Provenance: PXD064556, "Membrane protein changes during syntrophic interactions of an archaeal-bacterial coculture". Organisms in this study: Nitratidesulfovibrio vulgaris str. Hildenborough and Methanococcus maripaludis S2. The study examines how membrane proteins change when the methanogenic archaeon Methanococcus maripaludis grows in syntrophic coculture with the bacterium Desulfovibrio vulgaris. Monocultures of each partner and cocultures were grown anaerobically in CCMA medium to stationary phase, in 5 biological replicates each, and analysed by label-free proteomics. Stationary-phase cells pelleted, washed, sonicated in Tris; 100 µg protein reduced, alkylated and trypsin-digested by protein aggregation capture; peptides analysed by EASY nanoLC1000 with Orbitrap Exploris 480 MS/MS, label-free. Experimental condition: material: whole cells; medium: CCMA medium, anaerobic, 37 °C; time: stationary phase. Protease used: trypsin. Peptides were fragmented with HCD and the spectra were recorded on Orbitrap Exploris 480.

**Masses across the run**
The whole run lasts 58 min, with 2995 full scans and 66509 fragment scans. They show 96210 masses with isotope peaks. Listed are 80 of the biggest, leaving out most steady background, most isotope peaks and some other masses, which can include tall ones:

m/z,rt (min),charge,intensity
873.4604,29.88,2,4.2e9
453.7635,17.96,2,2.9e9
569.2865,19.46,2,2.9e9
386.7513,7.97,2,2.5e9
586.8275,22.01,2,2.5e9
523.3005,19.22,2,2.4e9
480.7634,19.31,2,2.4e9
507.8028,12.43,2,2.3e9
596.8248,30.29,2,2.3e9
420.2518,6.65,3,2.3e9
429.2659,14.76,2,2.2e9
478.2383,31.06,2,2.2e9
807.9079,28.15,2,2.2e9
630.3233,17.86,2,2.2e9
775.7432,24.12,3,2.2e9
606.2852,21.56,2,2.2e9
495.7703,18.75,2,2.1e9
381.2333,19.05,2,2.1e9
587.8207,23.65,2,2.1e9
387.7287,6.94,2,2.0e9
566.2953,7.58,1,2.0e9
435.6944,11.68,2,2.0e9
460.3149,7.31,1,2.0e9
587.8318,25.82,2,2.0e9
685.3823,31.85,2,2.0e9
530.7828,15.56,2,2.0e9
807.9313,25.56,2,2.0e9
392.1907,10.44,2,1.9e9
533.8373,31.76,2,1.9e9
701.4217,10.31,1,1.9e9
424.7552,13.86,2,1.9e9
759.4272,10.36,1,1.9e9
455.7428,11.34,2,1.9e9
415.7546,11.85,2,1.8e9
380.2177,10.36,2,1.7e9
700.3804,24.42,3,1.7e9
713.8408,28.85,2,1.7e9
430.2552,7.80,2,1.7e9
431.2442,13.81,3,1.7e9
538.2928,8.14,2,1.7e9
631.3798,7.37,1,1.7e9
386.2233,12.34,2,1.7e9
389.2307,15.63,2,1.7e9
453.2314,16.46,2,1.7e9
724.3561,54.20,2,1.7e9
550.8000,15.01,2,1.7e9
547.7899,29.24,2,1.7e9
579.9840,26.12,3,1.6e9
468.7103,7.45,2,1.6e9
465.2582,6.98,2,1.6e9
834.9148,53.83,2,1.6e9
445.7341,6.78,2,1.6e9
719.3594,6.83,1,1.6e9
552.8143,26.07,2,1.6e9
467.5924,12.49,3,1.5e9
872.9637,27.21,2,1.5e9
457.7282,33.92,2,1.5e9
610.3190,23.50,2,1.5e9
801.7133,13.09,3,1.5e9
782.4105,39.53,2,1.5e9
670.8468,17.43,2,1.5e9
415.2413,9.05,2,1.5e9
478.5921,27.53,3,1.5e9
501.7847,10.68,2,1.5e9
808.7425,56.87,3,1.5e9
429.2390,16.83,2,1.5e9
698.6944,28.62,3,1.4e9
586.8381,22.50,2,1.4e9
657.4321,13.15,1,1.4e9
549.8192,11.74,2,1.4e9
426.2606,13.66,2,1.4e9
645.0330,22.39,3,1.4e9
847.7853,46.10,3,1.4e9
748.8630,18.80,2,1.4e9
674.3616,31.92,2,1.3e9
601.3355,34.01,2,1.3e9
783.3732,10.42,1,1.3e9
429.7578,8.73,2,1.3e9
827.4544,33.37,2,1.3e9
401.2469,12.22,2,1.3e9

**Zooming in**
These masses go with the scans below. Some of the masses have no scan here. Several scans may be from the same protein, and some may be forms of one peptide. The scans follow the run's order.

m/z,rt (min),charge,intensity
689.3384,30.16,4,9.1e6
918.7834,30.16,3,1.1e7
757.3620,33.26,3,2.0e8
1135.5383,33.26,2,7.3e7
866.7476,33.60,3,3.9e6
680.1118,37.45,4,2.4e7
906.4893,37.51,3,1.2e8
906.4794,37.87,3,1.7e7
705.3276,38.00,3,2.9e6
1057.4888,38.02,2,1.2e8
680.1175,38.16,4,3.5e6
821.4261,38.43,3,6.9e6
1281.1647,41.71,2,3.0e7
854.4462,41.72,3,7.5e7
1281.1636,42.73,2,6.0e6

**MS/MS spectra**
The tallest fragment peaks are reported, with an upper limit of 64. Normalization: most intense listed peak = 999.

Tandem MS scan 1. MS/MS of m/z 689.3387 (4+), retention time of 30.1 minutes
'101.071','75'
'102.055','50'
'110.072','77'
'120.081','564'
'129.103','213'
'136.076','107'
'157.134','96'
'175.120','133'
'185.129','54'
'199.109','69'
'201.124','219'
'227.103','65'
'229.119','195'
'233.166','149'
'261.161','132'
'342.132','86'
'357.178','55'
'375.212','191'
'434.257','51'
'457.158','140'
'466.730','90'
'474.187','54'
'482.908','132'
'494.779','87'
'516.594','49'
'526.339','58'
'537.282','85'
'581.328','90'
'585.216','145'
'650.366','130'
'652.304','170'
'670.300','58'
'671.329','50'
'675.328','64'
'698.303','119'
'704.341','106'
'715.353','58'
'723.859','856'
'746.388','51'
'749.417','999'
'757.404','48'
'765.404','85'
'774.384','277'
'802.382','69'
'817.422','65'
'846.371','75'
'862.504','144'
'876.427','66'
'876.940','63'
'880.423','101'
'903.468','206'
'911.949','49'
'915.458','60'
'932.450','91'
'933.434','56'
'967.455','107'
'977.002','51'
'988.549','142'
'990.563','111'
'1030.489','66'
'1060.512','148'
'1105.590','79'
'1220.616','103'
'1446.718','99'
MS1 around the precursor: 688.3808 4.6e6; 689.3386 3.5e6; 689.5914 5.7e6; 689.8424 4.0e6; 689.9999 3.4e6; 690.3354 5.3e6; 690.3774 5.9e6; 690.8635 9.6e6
Fragment assignments:
175.120: y1 +R
434.257: y3 +MK
581.328: y4 +F
749.417: y6 +PA
375.212: y6(2+)
862.504: y7 +L
990.563: y8 +Q
1105.590: y9 +D
1220.616: y10 +D
675.328: y11(2+) +E
1446.718: y12 +P
723.859: y12(2+)
482.908: y12(3+)
774.384: y13(2+) +T
516.594: y13(3+)
876.427: y15(2+) +GF
911.949: y16(2+) +A
229.119: b2 +VE
357.178: b3 +Q
746.388: b6 +KFN
817.422: b7 +A
932.450: b8 +D
466.730: b8(2+)
1060.512: b10 +AG
715.353: y12-17(2+)
201.124: a2
199.109: int. TP
227.103: int. PE
342.132: int. PED
457.158: int. PEDD
585.216: int. PEDDQ
698.303: int. PEDDQL
101.071: Q immonium
102.055: E immonium
120.081: F immonium
Best hit: VEQKFNADAGFTPEDDQLPAFMKR
Est. probability: 0.99
Source protein: Aldehyde:ferredoxin oxidoreductase, tungsten-containing (aor, Q72CV4, Nitratidesulfovibrio vulgaris)

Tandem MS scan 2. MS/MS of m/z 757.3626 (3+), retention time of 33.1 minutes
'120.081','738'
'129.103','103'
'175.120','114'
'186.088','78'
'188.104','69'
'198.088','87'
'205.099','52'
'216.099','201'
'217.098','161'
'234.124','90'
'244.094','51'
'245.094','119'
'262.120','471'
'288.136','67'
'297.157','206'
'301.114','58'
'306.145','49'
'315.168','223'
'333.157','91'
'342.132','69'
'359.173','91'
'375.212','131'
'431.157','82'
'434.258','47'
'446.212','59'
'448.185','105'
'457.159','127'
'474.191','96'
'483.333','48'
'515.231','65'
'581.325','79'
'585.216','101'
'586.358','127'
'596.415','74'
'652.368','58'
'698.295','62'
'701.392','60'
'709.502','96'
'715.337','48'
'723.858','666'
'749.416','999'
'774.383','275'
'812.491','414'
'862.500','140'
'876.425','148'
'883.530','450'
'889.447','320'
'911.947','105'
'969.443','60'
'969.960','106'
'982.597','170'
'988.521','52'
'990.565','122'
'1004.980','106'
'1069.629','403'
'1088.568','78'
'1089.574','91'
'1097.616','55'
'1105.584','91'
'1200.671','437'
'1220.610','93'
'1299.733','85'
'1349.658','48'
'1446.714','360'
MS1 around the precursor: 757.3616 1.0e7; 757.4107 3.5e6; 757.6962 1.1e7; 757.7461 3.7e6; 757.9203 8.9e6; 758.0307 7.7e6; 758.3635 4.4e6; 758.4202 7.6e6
Compared with scan 1, the neutral mass is about 484.26 Da lighter. The peaks in common include that scan's y8, y9, y10, y12, y12(2+), y13(2+), y15(2+) and y16(2+). Moved by the same mass: scan 1's b7 to 333.157 (b3 here), b8 to 448.185 (b4 here).
Fragment assignments:
175.120: y1 +R
434.258: y3 +MK
581.325: y4 +F
652.368: y5 +A
749.416: y6 +P
375.212: y6(2+)
862.500: y7 +L
990.565: y8 +Q
1105.584: y9 +D
1220.610: y10 +D
1349.658: y11 +E
1446.714: y12 +P
723.858: y12(2+)
774.383: y13(2+) +T
876.425: y15(2+) +GF
911.947: y16(2+) +A
1004.980: y18(2+) +AD
262.120: b2 +FN
333.157: b3 +A
448.185: b4 +D
1088.568: y9-17
245.094: b2-17
431.157: b4-17
234.124: a2
186.088: int. NA
205.099: int. GF
244.094: int. DQ
288.136: int. GFT-18
301.114: int. NAD
306.145: int. GFT
342.132: int. PED
457.159: int. PEDD
585.216: int. PEDDQ
120.081: F immonium
1089.574: y9-17 iso1
Best hit: FNADAGFTPEDDQLPAFMKR
Est. probability: 0.99
Source protein: Aldehyde:ferredoxin oxidoreductase, tungsten-containing (aor, Q72CV4, Nitratidesulfovibrio vulgaris)
Looks chimeric with: NTVMSVAPAVIDAVK [z=2] - b2 216.099, b3 315.168, b4 446.212, y8 812.491, y9 883.530, y10 982.597, y11 1069.629, y12 1200.671, y13 1299.733

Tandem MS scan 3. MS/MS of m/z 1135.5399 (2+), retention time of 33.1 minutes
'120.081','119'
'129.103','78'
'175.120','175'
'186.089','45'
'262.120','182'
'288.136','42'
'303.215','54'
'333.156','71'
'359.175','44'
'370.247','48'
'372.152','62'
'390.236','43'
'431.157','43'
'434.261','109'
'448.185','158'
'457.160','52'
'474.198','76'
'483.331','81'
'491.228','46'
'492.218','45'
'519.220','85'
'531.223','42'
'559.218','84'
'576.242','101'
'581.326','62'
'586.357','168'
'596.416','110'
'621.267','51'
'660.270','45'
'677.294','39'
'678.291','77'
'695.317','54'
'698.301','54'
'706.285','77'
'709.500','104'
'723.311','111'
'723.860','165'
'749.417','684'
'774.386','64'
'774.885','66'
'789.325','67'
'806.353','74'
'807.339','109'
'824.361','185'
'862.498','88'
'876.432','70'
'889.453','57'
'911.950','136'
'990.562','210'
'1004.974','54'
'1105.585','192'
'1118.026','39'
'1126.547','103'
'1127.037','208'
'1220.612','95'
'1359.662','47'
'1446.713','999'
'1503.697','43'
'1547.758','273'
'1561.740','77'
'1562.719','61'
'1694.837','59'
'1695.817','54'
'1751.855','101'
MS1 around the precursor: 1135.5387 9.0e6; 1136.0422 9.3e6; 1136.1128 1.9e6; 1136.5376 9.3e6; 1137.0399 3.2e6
The same neutral mass as scan 2, at another charge and at about the same time. Shared peaks include scan 2's y9, y10, y12, y12(2+), y13(2+), y15(2+), y16(2+) and y18(2+).
Fragment assignments:
175.120: y1 +R
303.215: y2 +K
434.261: y3 +M
581.326: y4 +F
749.417: y6 +PA
862.498: y7 +L
990.562: y8 +Q
1105.585: y9 +D
1220.612: y10 +D
1446.713: y12 +PE
723.860: y12(2+)
1547.758: y13 +T
774.386: y13(2+)
1694.837: y14 +F
1751.855: y15 +G
876.432: y15(2+)
911.950: y16(2+) +A
1004.974: y18(2+) +AD
262.120: b2 +FN
333.156: b3 +A
448.185: b4 +D
519.220: b5 +A
576.242: b6 +G
723.311: b7 +F
824.361: b8 +T
431.157: b4-17
559.218: b6-17
706.285: b7-17
806.353: b8-18
807.339: b8-17
491.228: a5
695.317: a7
1127.037: precursor-17(2+)
186.089: int. NA
372.152: int. NADA
457.160: int. PEDD
698.301: int. PEDDQL
120.081: F immonium
774.885: y13(2+) iso1
Best hit: FNADAGFTPEDDQLPAFMKR
Est. probability: 0.99
Source protein: Aldehyde:ferredoxin oxidoreductase, tungsten-containing (aor, Q72CV4, Nitratidesulfovibrio vulgaris)

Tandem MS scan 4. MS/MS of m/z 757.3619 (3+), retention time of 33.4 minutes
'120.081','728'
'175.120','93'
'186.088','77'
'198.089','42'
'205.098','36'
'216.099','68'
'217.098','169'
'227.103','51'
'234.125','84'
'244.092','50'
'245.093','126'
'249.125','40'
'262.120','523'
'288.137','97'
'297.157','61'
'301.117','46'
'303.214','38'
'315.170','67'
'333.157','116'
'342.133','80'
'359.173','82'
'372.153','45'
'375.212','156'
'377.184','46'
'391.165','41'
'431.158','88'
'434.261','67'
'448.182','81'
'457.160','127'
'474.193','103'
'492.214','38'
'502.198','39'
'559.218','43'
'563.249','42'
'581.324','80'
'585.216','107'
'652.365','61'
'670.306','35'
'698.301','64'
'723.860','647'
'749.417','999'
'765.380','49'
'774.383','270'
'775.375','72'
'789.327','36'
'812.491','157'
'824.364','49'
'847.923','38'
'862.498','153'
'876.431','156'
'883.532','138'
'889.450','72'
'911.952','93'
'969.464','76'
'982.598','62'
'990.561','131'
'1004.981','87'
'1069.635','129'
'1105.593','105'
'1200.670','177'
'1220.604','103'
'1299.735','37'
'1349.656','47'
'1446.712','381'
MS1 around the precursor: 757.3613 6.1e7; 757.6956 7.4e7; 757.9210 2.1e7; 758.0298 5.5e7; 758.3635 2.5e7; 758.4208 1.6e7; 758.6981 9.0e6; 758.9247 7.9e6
Same neutral mass as scan 3, at another charge and at about the same time. Recurring here: that scan's y9, y10, y12, y12(2+), y13(2+), y15(2+), y16(2+) and y18(2+).
Fragment assignments:
175.120: y1 +R
303.214: y2 +K
434.261: y3 +M
581.324: y4 +F
652.365: y5 +A
749.417: y6 +P
375.212: y6(2+)
862.498: y7 +L
990.561: y8 +Q
1105.593: y9 +D
1220.604: y10 +D
1349.656: y11 +E
1446.712: y12 +P
723.860: y12(2+)
774.383: y13(2+) +T
847.923: y14(2+) +F
876.431: y15(2+) +G
911.952: y16(2+) +A
969.464: y17(2+) +D
1004.981: y18(2+) +A
262.120: b2 +FN
333.157: b3 +A
448.182: b4 +D
824.364: b8
765.380: y13-18(2+)
245.093: b2-17
431.158: b4-17
502.198: b5-17
559.218: b6-17
234.125: a2
186.088: int. NA
205.098: int. GF
227.103: int. PE
244.092: int. DQ
249.125: int. FT
301.117: int. NAD
342.133: int. PED
372.153: int. NADA
377.184: int. AGFT
391.165: int. DAGF
457.160: int. PEDD
585.216: int. PEDDQ
698.301: int. PEDDQL
120.081: F immonium
Best hit: FNADAGFTPEDDQLPAFMKR
Est. probability: 0.99
Source protein: Aldehyde:ferredoxin oxidoreductase, tungsten-containing (aor, Q72CV4, Nitratidesulfovibrio vulgaris)
Looks chimeric with: NTVMSVAPAVIDAVK [z=2] - b2 216.099, b3 315.170, y8 812.491, y9 883.532, y10 982.598, y11 1069.635, y12 1200.670, y13 1299.735

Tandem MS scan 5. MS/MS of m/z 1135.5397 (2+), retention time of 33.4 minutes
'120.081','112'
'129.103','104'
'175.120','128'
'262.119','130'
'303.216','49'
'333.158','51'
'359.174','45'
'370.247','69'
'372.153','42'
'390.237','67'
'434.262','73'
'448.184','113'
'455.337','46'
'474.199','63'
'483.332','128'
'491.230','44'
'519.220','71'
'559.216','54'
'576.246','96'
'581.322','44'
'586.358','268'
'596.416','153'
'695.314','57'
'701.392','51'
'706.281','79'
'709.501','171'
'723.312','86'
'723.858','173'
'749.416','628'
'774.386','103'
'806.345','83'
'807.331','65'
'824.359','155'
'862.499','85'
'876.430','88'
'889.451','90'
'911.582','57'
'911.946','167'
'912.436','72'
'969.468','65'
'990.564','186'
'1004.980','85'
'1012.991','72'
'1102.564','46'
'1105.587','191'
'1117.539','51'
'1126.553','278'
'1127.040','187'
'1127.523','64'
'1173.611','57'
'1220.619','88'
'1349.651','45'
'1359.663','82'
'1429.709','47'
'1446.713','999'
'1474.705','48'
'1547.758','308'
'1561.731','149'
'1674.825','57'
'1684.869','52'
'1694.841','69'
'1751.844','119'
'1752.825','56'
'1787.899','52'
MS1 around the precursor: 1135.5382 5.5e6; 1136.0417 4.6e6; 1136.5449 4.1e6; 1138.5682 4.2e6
Same precursor as scan 3 and at about the same time. Shared peaks include that scan's y12(2+), y13, y13(2+), y14, y15, y15(2+), y16(2+) and y18(2+).
Fragment assignments:
175.120: y1 +R
303.216: y2 +K
434.262: y3 +M
581.322: y4 +F
749.416: y6 +PA
862.499: y7 +L
990.564: y8 +Q
1105.587: y9 +D
1220.619: y10 +D
1349.651: y11 +E
1446.713: y12 +P
723.858: y12(2+)
1547.758: y13 +T
774.386: y13(2+)
1694.841: y14 +F
1751.844: y15 +G
876.430: y15(2+)
911.946: y16(2+) +A
969.468: y17(2+) +D
1004.980: y18(2+) +A
262.119: b2 +FN
333.158: b3 +A
448.184: b4 +D
519.220: b5 +A
576.246: b6 +G
723.312: b7 +F
824.359: b8 +T
559.216: b6-17
706.281: b7-17
806.345: b8-18
807.331: b8-17
491.230: a5
695.314: a7
372.153: int. NADA
120.081: F immonium
Best hit: FNADAGFTPEDDQLPAFMKR
Est. probability: 0.99
Source protein: Aldehyde:ferredoxin oxidoreductase, tungsten-containing (aor, Q72CV4, Nitratidesulfovibrio vulgaris)

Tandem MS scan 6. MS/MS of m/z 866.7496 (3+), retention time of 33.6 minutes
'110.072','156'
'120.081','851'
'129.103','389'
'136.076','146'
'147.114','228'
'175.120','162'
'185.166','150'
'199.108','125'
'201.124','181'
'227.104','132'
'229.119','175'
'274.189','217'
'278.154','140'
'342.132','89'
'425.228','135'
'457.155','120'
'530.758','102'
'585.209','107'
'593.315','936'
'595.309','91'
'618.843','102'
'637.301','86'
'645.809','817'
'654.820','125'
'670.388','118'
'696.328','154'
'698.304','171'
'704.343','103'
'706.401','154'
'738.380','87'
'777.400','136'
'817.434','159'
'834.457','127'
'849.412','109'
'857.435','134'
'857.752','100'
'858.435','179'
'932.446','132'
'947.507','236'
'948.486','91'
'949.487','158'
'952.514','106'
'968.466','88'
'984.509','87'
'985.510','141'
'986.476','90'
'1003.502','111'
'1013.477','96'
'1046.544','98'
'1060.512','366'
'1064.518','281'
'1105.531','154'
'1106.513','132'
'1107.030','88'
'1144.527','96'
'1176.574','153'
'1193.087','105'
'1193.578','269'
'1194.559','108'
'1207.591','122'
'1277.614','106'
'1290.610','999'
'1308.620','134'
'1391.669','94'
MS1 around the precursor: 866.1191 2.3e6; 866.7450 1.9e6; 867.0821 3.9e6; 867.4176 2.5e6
Compared with scan 1, the neutral mass is about 156.10 Da lighter. Shared peaks include that scan's b2, b7, b8 and b10. Moved by the same mass: that scan's y3 to 278.154 (y2 here), y4 to 425.228 (y3 here), y6 to 593.315 (y5 here), y7 to 706.401 (y6 here), y8 to 834.457 (y7 here).
Fragment assignments:
147.114: y1 +K
278.154: y2 +M
425.228: y3 +F
593.315: y5 +PA
706.401: y6 +L
834.457: y7 +Q
949.487: y8 +D
1064.518: y9 +D
1290.610: y11 +PE
645.809: y11(2+)
1391.669: y12 +T
696.328: y12(2+)
229.119: b2 +VE
817.434: b7
932.446: b8 +D
1003.502: b9 +A
1060.512: b10 +G
530.758: b10(2+)
1207.591: b11 +F
1308.620: b12 +T
654.820: b12(2+)
129.103: y1-18
637.301: y11-17(2+)
1176.574: y21-18(2+)
986.476: b9-17
201.124: a2
199.108: int. TP
227.104: int. PE
342.132: int. PED
698.304: int. PEDDQL
120.081: F immonium
Best hit: VEQKFNADAGFTPEDDQLPAFMK
Est. probability: 0.99
Source protein: Aldehyde:ferredoxin oxidoreductase, tungsten-containing (aor, Q72CV4, Nitratidesulfovibrio vulgaris)

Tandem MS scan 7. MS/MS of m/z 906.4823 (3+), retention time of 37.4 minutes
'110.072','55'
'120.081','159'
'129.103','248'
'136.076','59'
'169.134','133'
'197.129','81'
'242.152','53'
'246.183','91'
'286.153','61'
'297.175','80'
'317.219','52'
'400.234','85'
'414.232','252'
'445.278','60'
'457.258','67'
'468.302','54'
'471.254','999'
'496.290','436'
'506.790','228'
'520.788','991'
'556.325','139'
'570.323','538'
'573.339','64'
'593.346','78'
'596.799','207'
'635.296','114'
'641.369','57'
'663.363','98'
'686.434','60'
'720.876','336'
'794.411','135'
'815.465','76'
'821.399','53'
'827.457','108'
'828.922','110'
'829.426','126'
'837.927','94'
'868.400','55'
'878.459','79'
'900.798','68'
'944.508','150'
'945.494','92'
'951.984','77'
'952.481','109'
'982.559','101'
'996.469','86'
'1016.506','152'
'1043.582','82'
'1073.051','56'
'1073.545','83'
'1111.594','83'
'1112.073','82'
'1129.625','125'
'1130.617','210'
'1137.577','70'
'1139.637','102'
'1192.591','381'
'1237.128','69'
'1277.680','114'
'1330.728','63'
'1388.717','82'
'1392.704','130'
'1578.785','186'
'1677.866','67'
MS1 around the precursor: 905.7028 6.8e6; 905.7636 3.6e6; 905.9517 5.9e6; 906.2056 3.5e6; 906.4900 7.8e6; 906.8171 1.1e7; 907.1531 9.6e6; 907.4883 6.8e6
Fragment assignments:
246.183: y2 +KV
317.219: y3 +A
445.278: y4 +Q
573.339: y5 +Q
815.465: y7 +EL
944.508: y8 +E
1043.582: y9 +V
1130.617: y10 +S
1277.680: y11 +F
1392.704: y12 +D
1578.785: y13 +W
1677.866: y14 +V
286.153: b2 +RE
496.290: b4 +PL
593.346: b5 +P
297.175: b5(2+)
827.457: b7 +PH
414.232: b7(2+)
471.254: b8(2+) +N
520.788: b9(2+) +V
1139.637: b10 +V
570.323: b10(2+)
663.363: b11(2+) +W
720.876: b12(2+) +D
794.411: b13(2+) +F
837.927: b14(2+) +S
951.984: b16(2+) +VE
1016.506: b17(2+) +E
1073.051: b18(2+) +L
828.922: b14-18(2+)
878.459: b15-18(2+)
1192.591: b20-17(2+)
900.798: precursor-17(3+)
110.072: H immonium
120.081: F immonium
829.426: b14-18(2+) iso1
952.481: b16(2+) iso1
1073.545: b18(2+) iso1
Best hit: REPLPPHNVVWDFSVEELQQAKV
Est. probability: 0.99
Source protein: Aldehyde:ferredoxin oxidoreductase, tungsten-containing (aor, Q72CV4, Nitratidesulfovibrio vulgaris)
Looks chimeric with: VAAILKGDVDFISPVPVQDYDQLSK [z=3] - b3 242.152, b10 982.559, y8 996.469, b11 1129.625, y12 1388.717

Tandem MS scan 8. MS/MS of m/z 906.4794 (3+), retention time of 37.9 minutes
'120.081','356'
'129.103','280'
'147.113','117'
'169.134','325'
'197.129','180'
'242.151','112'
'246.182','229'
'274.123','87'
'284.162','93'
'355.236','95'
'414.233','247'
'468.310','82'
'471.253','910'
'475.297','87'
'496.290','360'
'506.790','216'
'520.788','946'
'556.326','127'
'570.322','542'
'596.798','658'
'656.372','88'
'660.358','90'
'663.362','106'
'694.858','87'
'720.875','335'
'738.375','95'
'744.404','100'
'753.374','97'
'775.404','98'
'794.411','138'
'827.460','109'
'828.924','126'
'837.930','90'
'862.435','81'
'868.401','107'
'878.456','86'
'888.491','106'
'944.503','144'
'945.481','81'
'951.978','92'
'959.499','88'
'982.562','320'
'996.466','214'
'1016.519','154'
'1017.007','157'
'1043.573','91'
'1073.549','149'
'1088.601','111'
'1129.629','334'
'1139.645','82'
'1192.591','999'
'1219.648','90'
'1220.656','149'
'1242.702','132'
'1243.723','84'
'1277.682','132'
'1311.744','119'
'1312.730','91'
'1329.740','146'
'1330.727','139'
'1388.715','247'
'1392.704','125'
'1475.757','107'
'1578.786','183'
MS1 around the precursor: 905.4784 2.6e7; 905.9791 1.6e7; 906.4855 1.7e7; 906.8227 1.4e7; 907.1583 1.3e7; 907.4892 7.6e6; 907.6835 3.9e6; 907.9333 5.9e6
The same precursor as scan 7. Shared peaks include that scan's b14(2+), b16(2+), y2, y8, y9, y11, y12 and y13.
Fragment assignments:
246.182: y2 +KV
944.503: y8
1043.573: y9 +V
1277.682: y11 +FS
1392.704: y12 +D
1578.786: y13 +W
496.290: b4
827.460: b7 +PPH
414.233: b7(2+)
471.253: b8(2+) +N
520.788: b9(2+) +V
1139.645: b10 +V
570.322: b10(2+)
663.362: b11(2+) +W
720.875: b12(2+) +D
794.411: b13(2+) +F
837.930: b14(2+) +S
951.978: b16(2+) +VE
828.924: b14-18(2+)
878.456: b15-18(2+)
1192.591: b20-17(2+)
120.081: F immonium
Best hit: REPLPPHNVVWDFSVEELQQAKV
Est. probability: 0.99
Source protein: Aldehyde:ferredoxin oxidoreductase, tungsten-containing (aor, Q72CV4, Nitratidesulfovibrio vulgaris)
Looks chimeric with: VAAILKGDVDFISPVPVQDYDQLSK [z=3] - y1 147.113, b3 242.151, b4 355.236, b10 982.562, y8 996.466, b11 1129.629, b13 1329.740, y12 1388.715

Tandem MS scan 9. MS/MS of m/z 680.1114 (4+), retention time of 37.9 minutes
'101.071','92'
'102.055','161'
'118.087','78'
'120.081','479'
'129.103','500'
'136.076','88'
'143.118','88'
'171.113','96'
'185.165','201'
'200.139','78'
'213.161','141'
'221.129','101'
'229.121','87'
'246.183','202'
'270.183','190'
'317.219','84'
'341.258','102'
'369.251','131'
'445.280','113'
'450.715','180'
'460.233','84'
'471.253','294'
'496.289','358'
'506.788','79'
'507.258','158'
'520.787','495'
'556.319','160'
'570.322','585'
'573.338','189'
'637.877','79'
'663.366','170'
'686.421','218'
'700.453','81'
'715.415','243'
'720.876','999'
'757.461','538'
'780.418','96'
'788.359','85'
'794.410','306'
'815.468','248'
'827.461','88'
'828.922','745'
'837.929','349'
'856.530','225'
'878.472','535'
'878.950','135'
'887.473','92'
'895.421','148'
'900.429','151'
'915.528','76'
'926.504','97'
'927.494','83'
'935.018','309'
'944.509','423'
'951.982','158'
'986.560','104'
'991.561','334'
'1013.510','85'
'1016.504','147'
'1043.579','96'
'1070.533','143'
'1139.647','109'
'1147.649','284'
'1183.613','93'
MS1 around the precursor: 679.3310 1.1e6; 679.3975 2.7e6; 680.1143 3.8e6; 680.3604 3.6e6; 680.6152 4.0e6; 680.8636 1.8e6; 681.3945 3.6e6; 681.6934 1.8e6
Same neutral mass as scan 8, in a different charge state and at about the same time. Shared peaks include that scan's b11(2+), b12(2+), b13(2+), b14(2+), b16(2+), y2, y8 and y9.
Fragment assignments:
118.087: y1 +V
246.183: y2 +K
317.219: y3 +A
445.280: y4 +Q
573.338: y5 +Q
686.421: y6 +L
815.468: y7 +E
944.509: y8 +E
1043.579: y9 +V
496.289: b4
827.461: b7 +PPH
471.253: b8(2+) +N
520.787: b9(2+) +V
1139.647: b10 +V
570.322: b10(2+)
663.366: b11(2+) +W
720.876: b12(2+) +D
794.410: b13(2+) +F
837.929: b14(2+) +S
951.982: b16(2+) +VE
1016.504: b17(2+) +E
926.504: y8-18
828.922: b14-18(2+)
878.950: b15-17(2+)
200.139: int. AK
229.121: int. VE
101.071: Q immonium
102.055: E immonium
120.081: F immonium
Best hit: REPLPPHNVVWDFSVEELQQAKV
Est. probability: 0.99
Source protein: Aldehyde:ferredoxin oxidoreductase, tungsten-containing (aor, Q72CV4, Nitratidesulfovibrio vulgaris)

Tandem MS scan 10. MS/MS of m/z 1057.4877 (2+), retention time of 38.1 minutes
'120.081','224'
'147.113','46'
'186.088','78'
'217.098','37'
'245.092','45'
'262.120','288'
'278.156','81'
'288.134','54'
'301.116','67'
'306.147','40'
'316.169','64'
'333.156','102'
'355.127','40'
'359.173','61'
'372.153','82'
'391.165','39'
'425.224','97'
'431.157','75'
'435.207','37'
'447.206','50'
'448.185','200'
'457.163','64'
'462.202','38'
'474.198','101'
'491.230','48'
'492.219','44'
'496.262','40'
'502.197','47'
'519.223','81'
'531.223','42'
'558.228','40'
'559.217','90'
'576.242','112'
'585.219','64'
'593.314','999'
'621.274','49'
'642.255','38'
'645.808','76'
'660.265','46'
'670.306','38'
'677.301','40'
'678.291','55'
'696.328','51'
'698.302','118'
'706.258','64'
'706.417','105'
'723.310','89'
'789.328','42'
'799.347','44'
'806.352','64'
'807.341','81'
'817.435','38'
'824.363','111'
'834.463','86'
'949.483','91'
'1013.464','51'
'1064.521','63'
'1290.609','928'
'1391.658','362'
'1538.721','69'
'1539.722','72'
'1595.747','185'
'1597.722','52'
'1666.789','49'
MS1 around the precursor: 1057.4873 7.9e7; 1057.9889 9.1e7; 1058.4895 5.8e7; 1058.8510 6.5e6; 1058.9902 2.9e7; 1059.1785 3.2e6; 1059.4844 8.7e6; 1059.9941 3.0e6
Compared with scan 4, the neutral mass is about 156.10 Da lighter. Shared peaks include that scan's b2, b3, b4 and b8. Moved by the same mass: that scan's y2 to 147.113 (y1 here), y3 to 278.156 (y2 here), y4 to 425.224 (y3 here), y5 to 496.262 (y4 here), y6 to 593.314 (y5 here).
Fragment assignments:
147.113: y1 +K
278.156: y2 +M
425.224: y3 +F
496.262: y4 +A
593.314: y5 +P
834.463: y7 +QL
949.483: y8 +D
1064.521: y9 +D
1290.609: y11 +PE
645.808: y11(2+)
1391.658: y12 +T
696.328: y12(2+)
1538.721: y13 +F
1595.747: y14 +G
1666.789: y15 +A
262.120: b2 +FN
333.156: b3 +A
448.185: b4 +D
519.223: b5 +A
576.242: b6 +G
723.310: b7 +F
824.363: b8 +T
817.435: y7-17
245.092: b2-17
431.157: b4-17
502.197: b5-17
558.228: b6-18
559.217: b6-17
806.352: b8-18
807.341: b8-17
491.230: a5
186.088: int. NA
288.134: int. GFT-18
301.116: int. NAD
306.147: int. GFT
316.169: int. PAF
372.153: int. NADA
391.165: int. DAGF
447.206: int. PAFM
585.219: int. PEDDQ
698.302: int. PEDDQL
120.081: F immonium
1539.722: y13 iso1
Best hit: FNADAGFTPEDDQLPAFMK
Est. probability: 0.99
Source protein: Aldehyde:ferredoxin oxidoreductase, tungsten-containing (aor, Q72CV4, Nitratidesulfovibrio vulgaris)

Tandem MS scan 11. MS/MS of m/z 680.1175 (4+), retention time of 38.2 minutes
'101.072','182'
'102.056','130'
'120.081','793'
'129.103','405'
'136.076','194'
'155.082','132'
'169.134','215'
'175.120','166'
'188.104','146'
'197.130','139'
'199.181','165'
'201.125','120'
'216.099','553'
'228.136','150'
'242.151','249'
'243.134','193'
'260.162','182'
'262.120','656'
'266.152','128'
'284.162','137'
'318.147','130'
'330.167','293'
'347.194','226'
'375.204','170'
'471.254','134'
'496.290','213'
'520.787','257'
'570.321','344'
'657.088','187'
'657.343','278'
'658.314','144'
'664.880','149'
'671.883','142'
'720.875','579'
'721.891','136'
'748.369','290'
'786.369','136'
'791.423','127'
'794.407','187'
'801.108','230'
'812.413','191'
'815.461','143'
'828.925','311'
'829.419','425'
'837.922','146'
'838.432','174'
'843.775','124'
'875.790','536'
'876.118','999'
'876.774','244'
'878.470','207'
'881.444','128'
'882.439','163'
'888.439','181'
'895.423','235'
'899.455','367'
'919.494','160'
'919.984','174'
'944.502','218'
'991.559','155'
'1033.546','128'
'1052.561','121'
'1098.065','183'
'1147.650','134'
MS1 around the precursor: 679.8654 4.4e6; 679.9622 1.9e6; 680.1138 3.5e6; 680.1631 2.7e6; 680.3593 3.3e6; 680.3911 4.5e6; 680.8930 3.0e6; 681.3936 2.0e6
The same neutral mass as scan 7, at another charge. Recurring here: scan 7's b8(2+), b9(2+), b10(2+), b12(2+), b13(2+), b14(2+), y7 and y8.
Fragment assignments:
815.461: y7
944.502: y8 +E
496.290: b4
471.254: b8(2+)
520.787: b9(2+) +V
570.321: b10(2+) +V
720.875: b12(2+) +WD
794.407: b13(2+) +F
837.922: b14(2+) +S
828.925: b14-18(2+)
829.419: b14-17(2+)
101.072: Q immonium
102.056: E immonium
120.081: F immonium
Best hit: REPLPPHNVVWDFSVEELQQAKV
Est. probability: 0.90
Source protein: Aldehyde:ferredoxin oxidoreductase, tungsten-containing (aor, Q72CV4, Nitratidesulfovibrio vulgaris)

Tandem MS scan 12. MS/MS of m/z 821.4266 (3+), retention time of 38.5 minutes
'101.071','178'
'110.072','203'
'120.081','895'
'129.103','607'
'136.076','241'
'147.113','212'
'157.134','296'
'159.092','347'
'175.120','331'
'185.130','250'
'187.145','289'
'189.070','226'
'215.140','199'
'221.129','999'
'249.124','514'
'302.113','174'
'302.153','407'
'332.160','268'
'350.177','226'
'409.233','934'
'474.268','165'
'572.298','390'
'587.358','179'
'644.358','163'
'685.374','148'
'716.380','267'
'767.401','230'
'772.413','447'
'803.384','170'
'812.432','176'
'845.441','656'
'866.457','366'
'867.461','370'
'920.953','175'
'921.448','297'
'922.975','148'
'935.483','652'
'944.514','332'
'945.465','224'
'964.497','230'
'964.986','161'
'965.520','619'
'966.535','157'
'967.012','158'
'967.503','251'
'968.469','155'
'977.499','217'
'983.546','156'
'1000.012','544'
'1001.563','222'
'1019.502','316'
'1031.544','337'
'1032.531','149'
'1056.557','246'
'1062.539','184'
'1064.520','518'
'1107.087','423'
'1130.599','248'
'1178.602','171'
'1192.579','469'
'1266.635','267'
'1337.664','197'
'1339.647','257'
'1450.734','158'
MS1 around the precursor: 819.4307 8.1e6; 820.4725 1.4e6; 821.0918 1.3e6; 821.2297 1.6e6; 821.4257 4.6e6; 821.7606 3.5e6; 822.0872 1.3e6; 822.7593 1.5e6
Fragment assignments:
147.113: y1 +K
474.268: y4 +QQA
587.358: y5 +L
845.441: y7 +EE
944.514: y8 +V
1031.544: y9 +S
1178.602: y10 +F
964.986: y16(2+)
983.546: b9
129.103: y1-18
767.401: b7-18
866.457: b8-18
965.520: b9-18
1266.635: b11-18
644.358: int. PPHNVV
101.071: Q immonium
110.072: H immonium
120.081: F immonium
159.092: W immonium
867.461: b8-18 iso1
Best hit: EPLPPHNVVWDFSVEELQQAK
Est. probability: 0.99
Source protein: Aldehyde:ferredoxin oxidoreductase, tungsten-containing (aor, Q72CV4, Nitratidesulfovibrio vulgaris)

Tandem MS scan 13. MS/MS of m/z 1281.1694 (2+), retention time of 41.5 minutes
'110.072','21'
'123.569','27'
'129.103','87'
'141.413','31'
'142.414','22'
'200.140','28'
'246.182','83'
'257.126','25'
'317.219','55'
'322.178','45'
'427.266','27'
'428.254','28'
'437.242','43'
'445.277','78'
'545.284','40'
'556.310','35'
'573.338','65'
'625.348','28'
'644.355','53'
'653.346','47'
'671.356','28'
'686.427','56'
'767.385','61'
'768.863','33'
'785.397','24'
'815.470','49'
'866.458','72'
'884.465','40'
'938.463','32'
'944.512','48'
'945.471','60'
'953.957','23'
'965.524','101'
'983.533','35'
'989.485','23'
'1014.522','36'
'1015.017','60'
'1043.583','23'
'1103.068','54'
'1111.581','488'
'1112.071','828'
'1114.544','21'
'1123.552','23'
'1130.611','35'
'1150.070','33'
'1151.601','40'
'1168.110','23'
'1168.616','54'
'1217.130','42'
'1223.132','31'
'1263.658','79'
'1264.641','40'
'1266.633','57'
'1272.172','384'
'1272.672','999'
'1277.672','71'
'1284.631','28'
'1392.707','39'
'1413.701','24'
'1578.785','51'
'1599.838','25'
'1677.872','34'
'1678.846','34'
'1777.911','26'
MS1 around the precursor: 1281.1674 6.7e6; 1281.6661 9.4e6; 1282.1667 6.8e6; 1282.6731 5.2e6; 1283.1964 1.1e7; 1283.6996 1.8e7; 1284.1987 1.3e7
Relative to scan 12, the neutral mass is about 99.07 Da heavier. Recurring here: scan 12's b9. Shifted by that mass: that scan's y1 to 246.182 (y2 here), y4 to 573.338 (y5 here), y5 to 686.427 (y6 here), y7 to 944.512 (y8 here), y8 to 1043.583 (y9 here).
Fragment assignments:
246.182: y2 +KV
317.219: y3 +A
445.277: y4 +Q
573.338: y5 +Q
686.427: y6 +L
815.470: y7 +E
944.512: y8 +E
1043.583: y9 +V
1130.611: y10 +S
1277.672: y11 +F
1392.707: y12 +D
1578.785: y13 +W
1677.872: y14 +V
1014.522: y17(2+) +HNV
1111.581: y19(2+) +PP
1168.110: y20(2+) +L
437.242: b4
671.356: b6 +PH
785.397: b7 +N
884.465: b8 +V
983.533: b9 +V
1284.631: b11 +WD
938.463: b16(2+)
427.266: y4-18
428.254: y4-17
556.310: y5-17
1103.068: y19-17(2+)
322.178: b3-18
653.346: b6-18
767.385: b7-18
866.458: b8-18
965.524: b9-18
1151.601: b10-18
1266.633: b11-18
1413.701: b12-18
1114.544: b19-17(2+)
1150.070: b20-17(2+)
1272.172: precursor-18(2+)
200.140: int. AK
257.126: int. QQ
545.284: int. PPHNV
644.355: int. PPHNVV
110.072: H immonium
1015.017: y17(2+) iso1
1168.616: y20(2+) iso1
1272.672: precursor-18(2+) iso1
Best hit: EPLPPHNVVWDFSVEELQQAKV
Est. probability: 0.99
Source protein: Aldehyde:ferredoxin oxidoreductase, tungsten-containing (aor, Q72CV4, Nitratidesulfovibrio vulgaris)

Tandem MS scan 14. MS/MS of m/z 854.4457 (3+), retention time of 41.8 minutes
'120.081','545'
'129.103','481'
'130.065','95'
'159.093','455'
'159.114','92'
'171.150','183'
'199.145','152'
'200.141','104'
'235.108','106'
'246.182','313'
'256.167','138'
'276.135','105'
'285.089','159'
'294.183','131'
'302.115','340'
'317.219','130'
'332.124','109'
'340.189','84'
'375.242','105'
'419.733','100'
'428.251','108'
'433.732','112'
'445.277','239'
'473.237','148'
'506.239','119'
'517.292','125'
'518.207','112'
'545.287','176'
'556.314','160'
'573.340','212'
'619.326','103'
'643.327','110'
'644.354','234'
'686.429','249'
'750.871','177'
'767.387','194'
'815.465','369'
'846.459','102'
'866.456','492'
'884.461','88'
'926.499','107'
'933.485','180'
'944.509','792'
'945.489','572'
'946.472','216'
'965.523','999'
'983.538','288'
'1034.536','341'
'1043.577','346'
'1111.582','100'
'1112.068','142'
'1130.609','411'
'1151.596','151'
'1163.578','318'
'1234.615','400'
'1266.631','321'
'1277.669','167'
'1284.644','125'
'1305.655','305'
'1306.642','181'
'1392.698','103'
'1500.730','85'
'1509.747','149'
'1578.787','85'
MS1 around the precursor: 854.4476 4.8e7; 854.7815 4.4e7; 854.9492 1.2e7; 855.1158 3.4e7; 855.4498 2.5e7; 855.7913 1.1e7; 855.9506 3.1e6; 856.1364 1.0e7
Same neutral mass as scan 13, at another charge and at about the same time. Recurring here: scan 13's y7, y8, y9, y10, y11, y12, y13 and y19(2+).
Fragment assignments:
246.182: y2 +KV
317.219: y3 +A
159.114: y3(2+)
445.277: y4 +Q
573.340: y5 +Q
686.429: y6 +L
815.465: y7 +E
944.509: y8 +E
1043.577: y9 +V
1130.609: y10 +S
1277.669: y11 +F
1392.698: y12 +D
1578.787: y13 +W
1111.582: y19(2+)
340.189: b3 +EPL
884.461: b8
983.538: b9 +V
1284.644: b11 +WD
428.251: y4-17
556.314: y5-17
926.499: y8-18
767.387: b7-18
866.456: b8-18
433.732: b8-18(2+)
965.523: b9-18
1151.596: b10-18
1266.631: b11-18
1500.730: b13-18
750.871: b13-18(2+)
171.150: int. VV-28
199.145: int. VV
200.141: int. AK
235.108: int. FS
302.115: int. WD
545.287: int. PPHNV
644.354: int. PPHNVV
120.081: F immonium
159.093: W immonium
Best hit: EPLPPHNVVWDFSVEELQQAKV
Est. probability: 0.99
Source protein: Aldehyde:ferredoxin oxidoreductase, tungsten-containing (aor, Q72CV4, Nitratidesulfovibrio vulgaris)

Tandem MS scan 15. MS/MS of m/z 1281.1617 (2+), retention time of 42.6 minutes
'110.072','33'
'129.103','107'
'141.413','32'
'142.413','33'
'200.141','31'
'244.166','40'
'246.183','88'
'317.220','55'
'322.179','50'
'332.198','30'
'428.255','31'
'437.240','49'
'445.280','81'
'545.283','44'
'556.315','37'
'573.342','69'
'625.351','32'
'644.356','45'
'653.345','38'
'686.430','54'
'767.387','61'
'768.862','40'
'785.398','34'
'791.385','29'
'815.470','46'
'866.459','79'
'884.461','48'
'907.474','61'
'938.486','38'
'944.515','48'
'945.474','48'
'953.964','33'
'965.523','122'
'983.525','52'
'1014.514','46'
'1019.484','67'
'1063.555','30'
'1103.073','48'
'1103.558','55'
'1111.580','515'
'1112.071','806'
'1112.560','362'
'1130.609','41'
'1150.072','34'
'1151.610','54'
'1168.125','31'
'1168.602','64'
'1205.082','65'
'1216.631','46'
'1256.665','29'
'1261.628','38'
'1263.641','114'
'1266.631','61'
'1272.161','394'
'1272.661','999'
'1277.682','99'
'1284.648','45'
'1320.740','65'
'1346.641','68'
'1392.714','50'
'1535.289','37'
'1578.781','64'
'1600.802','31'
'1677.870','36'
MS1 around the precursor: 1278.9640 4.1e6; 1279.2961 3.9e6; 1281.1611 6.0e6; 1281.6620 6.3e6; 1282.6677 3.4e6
The same neutral mass as scan 14, at another charge. Shared peaks include that scan's y6, y7, y8, y10, y11, y12, y13 and y19(2+).
Fragment assignments:
246.183: y2 +KV
317.220: y3 +A
445.280: y4 +Q
573.342: y5 +Q
686.430: y6 +L
815.470: y7 +E
944.515: y8 +E
1130.609: y10 +SV
1277.682: y11 +F
1392.714: y12 +D
1578.781: y13 +W
1677.870: y14 +V
1014.514: y17(2+) +HNV
1111.580: y19(2+) +PP
1168.125: y20(2+) +L
1216.631: y21(2+) +P
437.240: b4
785.398: b7 +PHN
884.461: b8 +V
983.525: b9 +V
1284.648: b11 +WD
428.255: y4-17
556.315: y5-17
1103.073: y19-17(2+)
322.179: b3-18
653.345: b6-18
767.387: b7-18
866.459: b8-18
965.523: b9-18
1151.610: b10-18
1266.631: b11-18
1600.802: b14-17
1150.072: b20-17(2+)
1272.161: precursor-18(2+)
1272.661: precursor-17(2+)
200.141: int. AK
545.283: int. PPHNV
644.356: int. PPHNVV
110.072: H immonium
Best hit: EPLPPHNVVWDFSVEELQQAKV
Est. probability: 0.99
Source protein: Aldehyde:ferredoxin oxidoreductase, tungsten-containing (aor, Q72CV4, Nitratidesulfovibrio vulgaris)

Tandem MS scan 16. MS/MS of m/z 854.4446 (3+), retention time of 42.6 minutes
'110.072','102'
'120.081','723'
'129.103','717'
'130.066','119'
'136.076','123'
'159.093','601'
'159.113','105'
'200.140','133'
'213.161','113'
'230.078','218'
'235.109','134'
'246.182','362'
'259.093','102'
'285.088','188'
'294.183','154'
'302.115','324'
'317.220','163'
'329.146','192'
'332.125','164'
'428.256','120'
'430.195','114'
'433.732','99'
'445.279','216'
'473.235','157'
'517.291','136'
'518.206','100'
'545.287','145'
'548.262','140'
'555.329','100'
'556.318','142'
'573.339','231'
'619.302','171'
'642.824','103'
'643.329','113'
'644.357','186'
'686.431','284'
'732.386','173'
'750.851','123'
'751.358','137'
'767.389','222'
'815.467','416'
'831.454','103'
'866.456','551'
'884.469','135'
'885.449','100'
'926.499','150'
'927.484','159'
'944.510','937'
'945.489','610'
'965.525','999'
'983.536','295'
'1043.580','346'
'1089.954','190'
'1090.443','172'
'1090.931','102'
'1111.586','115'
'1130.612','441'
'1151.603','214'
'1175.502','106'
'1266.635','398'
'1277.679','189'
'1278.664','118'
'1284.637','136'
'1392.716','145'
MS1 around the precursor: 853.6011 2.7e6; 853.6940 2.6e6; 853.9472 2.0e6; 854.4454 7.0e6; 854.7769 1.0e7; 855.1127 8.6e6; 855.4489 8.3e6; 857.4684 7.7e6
The same neutral mass as scan 15, in a different charge state and at about the same time. Shared peaks include that scan's y3, y4, y5, y7, y8, y10, y11 and y12.
Fragment assignments:
246.182: y2 +KV
317.220: y3 +A
159.113: y3(2+)
445.279: y4 +Q
573.339: y5 +Q
815.467: y7 +EL
944.510: y8 +E
1043.580: y9 +V
1130.612: y10 +S
1277.679: y11 +F
1392.716: y12 +D
884.469: b8
983.536: b9 +V
1284.637: b11 +WD
642.824: b11(2+)
428.256: y4-17
556.318: y5-17
926.499: y8-18
927.484: y8-17
767.389: b7-18
866.456: b8-18
433.732: b8-18(2+)
965.525: b9-18
1151.603: b10-18
1266.635: b11-18
751.358: b13-17(2+)
200.140: int. AK
235.109: int. FS
259.093: int. EE
302.115: int. WD
545.287: int. PPHNV
644.357: int. PPHNVV
110.072: H immonium
120.081: F immonium
159.093: W immonium
643.329: b11(2+) iso1
Best hit: EPLPPHNVVWDFSVEELQQAKV
Est. probability: 0.99
Source protein: Aldehyde:ferredoxin oxidoreductase, tungsten-containing (aor, Q72CV4, Nitratidesulfovibrio vulgaris)

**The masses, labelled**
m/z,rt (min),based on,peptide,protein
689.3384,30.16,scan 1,VEQKFNADAGFTPEDDQLPAFMKR,aor
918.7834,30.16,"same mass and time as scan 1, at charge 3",VEQKFNADAGFTPEDDQLPAFMKR,aor
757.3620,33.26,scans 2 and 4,FNADAGFTPEDDQLPAFMKR,aor
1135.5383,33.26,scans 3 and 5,FNADAGFTPEDDQLPAFMKR,aor
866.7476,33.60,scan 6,VEQKFNADAGFTPEDDQLPAFMK,aor
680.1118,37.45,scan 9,REPLPPHNVVWDFSVEELQQAKV,aor
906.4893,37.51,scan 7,REPLPPHNVVWDFSVEELQQAKV,aor
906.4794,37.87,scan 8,REPLPPHNVVWDFSVEELQQAKV,aor
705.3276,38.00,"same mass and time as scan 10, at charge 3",FNADAGFTPEDDQLPAFMK,aor
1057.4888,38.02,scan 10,FNADAGFTPEDDQLPAFMK,aor
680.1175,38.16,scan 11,REPLPPHNVVWDFSVEELQQAKV,aor
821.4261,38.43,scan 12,EPLPPHNVVWDFSVEELQQAK,aor
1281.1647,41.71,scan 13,EPLPPHNVVWDFSVEELQQAKV,aor
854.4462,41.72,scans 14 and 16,EPLPPHNVVWDFSVEELQQAKV,aor
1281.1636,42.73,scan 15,EPLPPHNVVWDFSVEELQQAKV,aor

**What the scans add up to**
- Scans 1, 2, 3, 4, 5, 6, 7, 8, 9, 10, 11, 12, 13, 14, 15 and 16: 7 peptides of Aldehyde:ferredoxin oxidoreductase, tungsten-containing (aor, Q72CV4, Nitratidesulfovibrio vulgaris). These scans cover residues 531-576 of its 576 residues.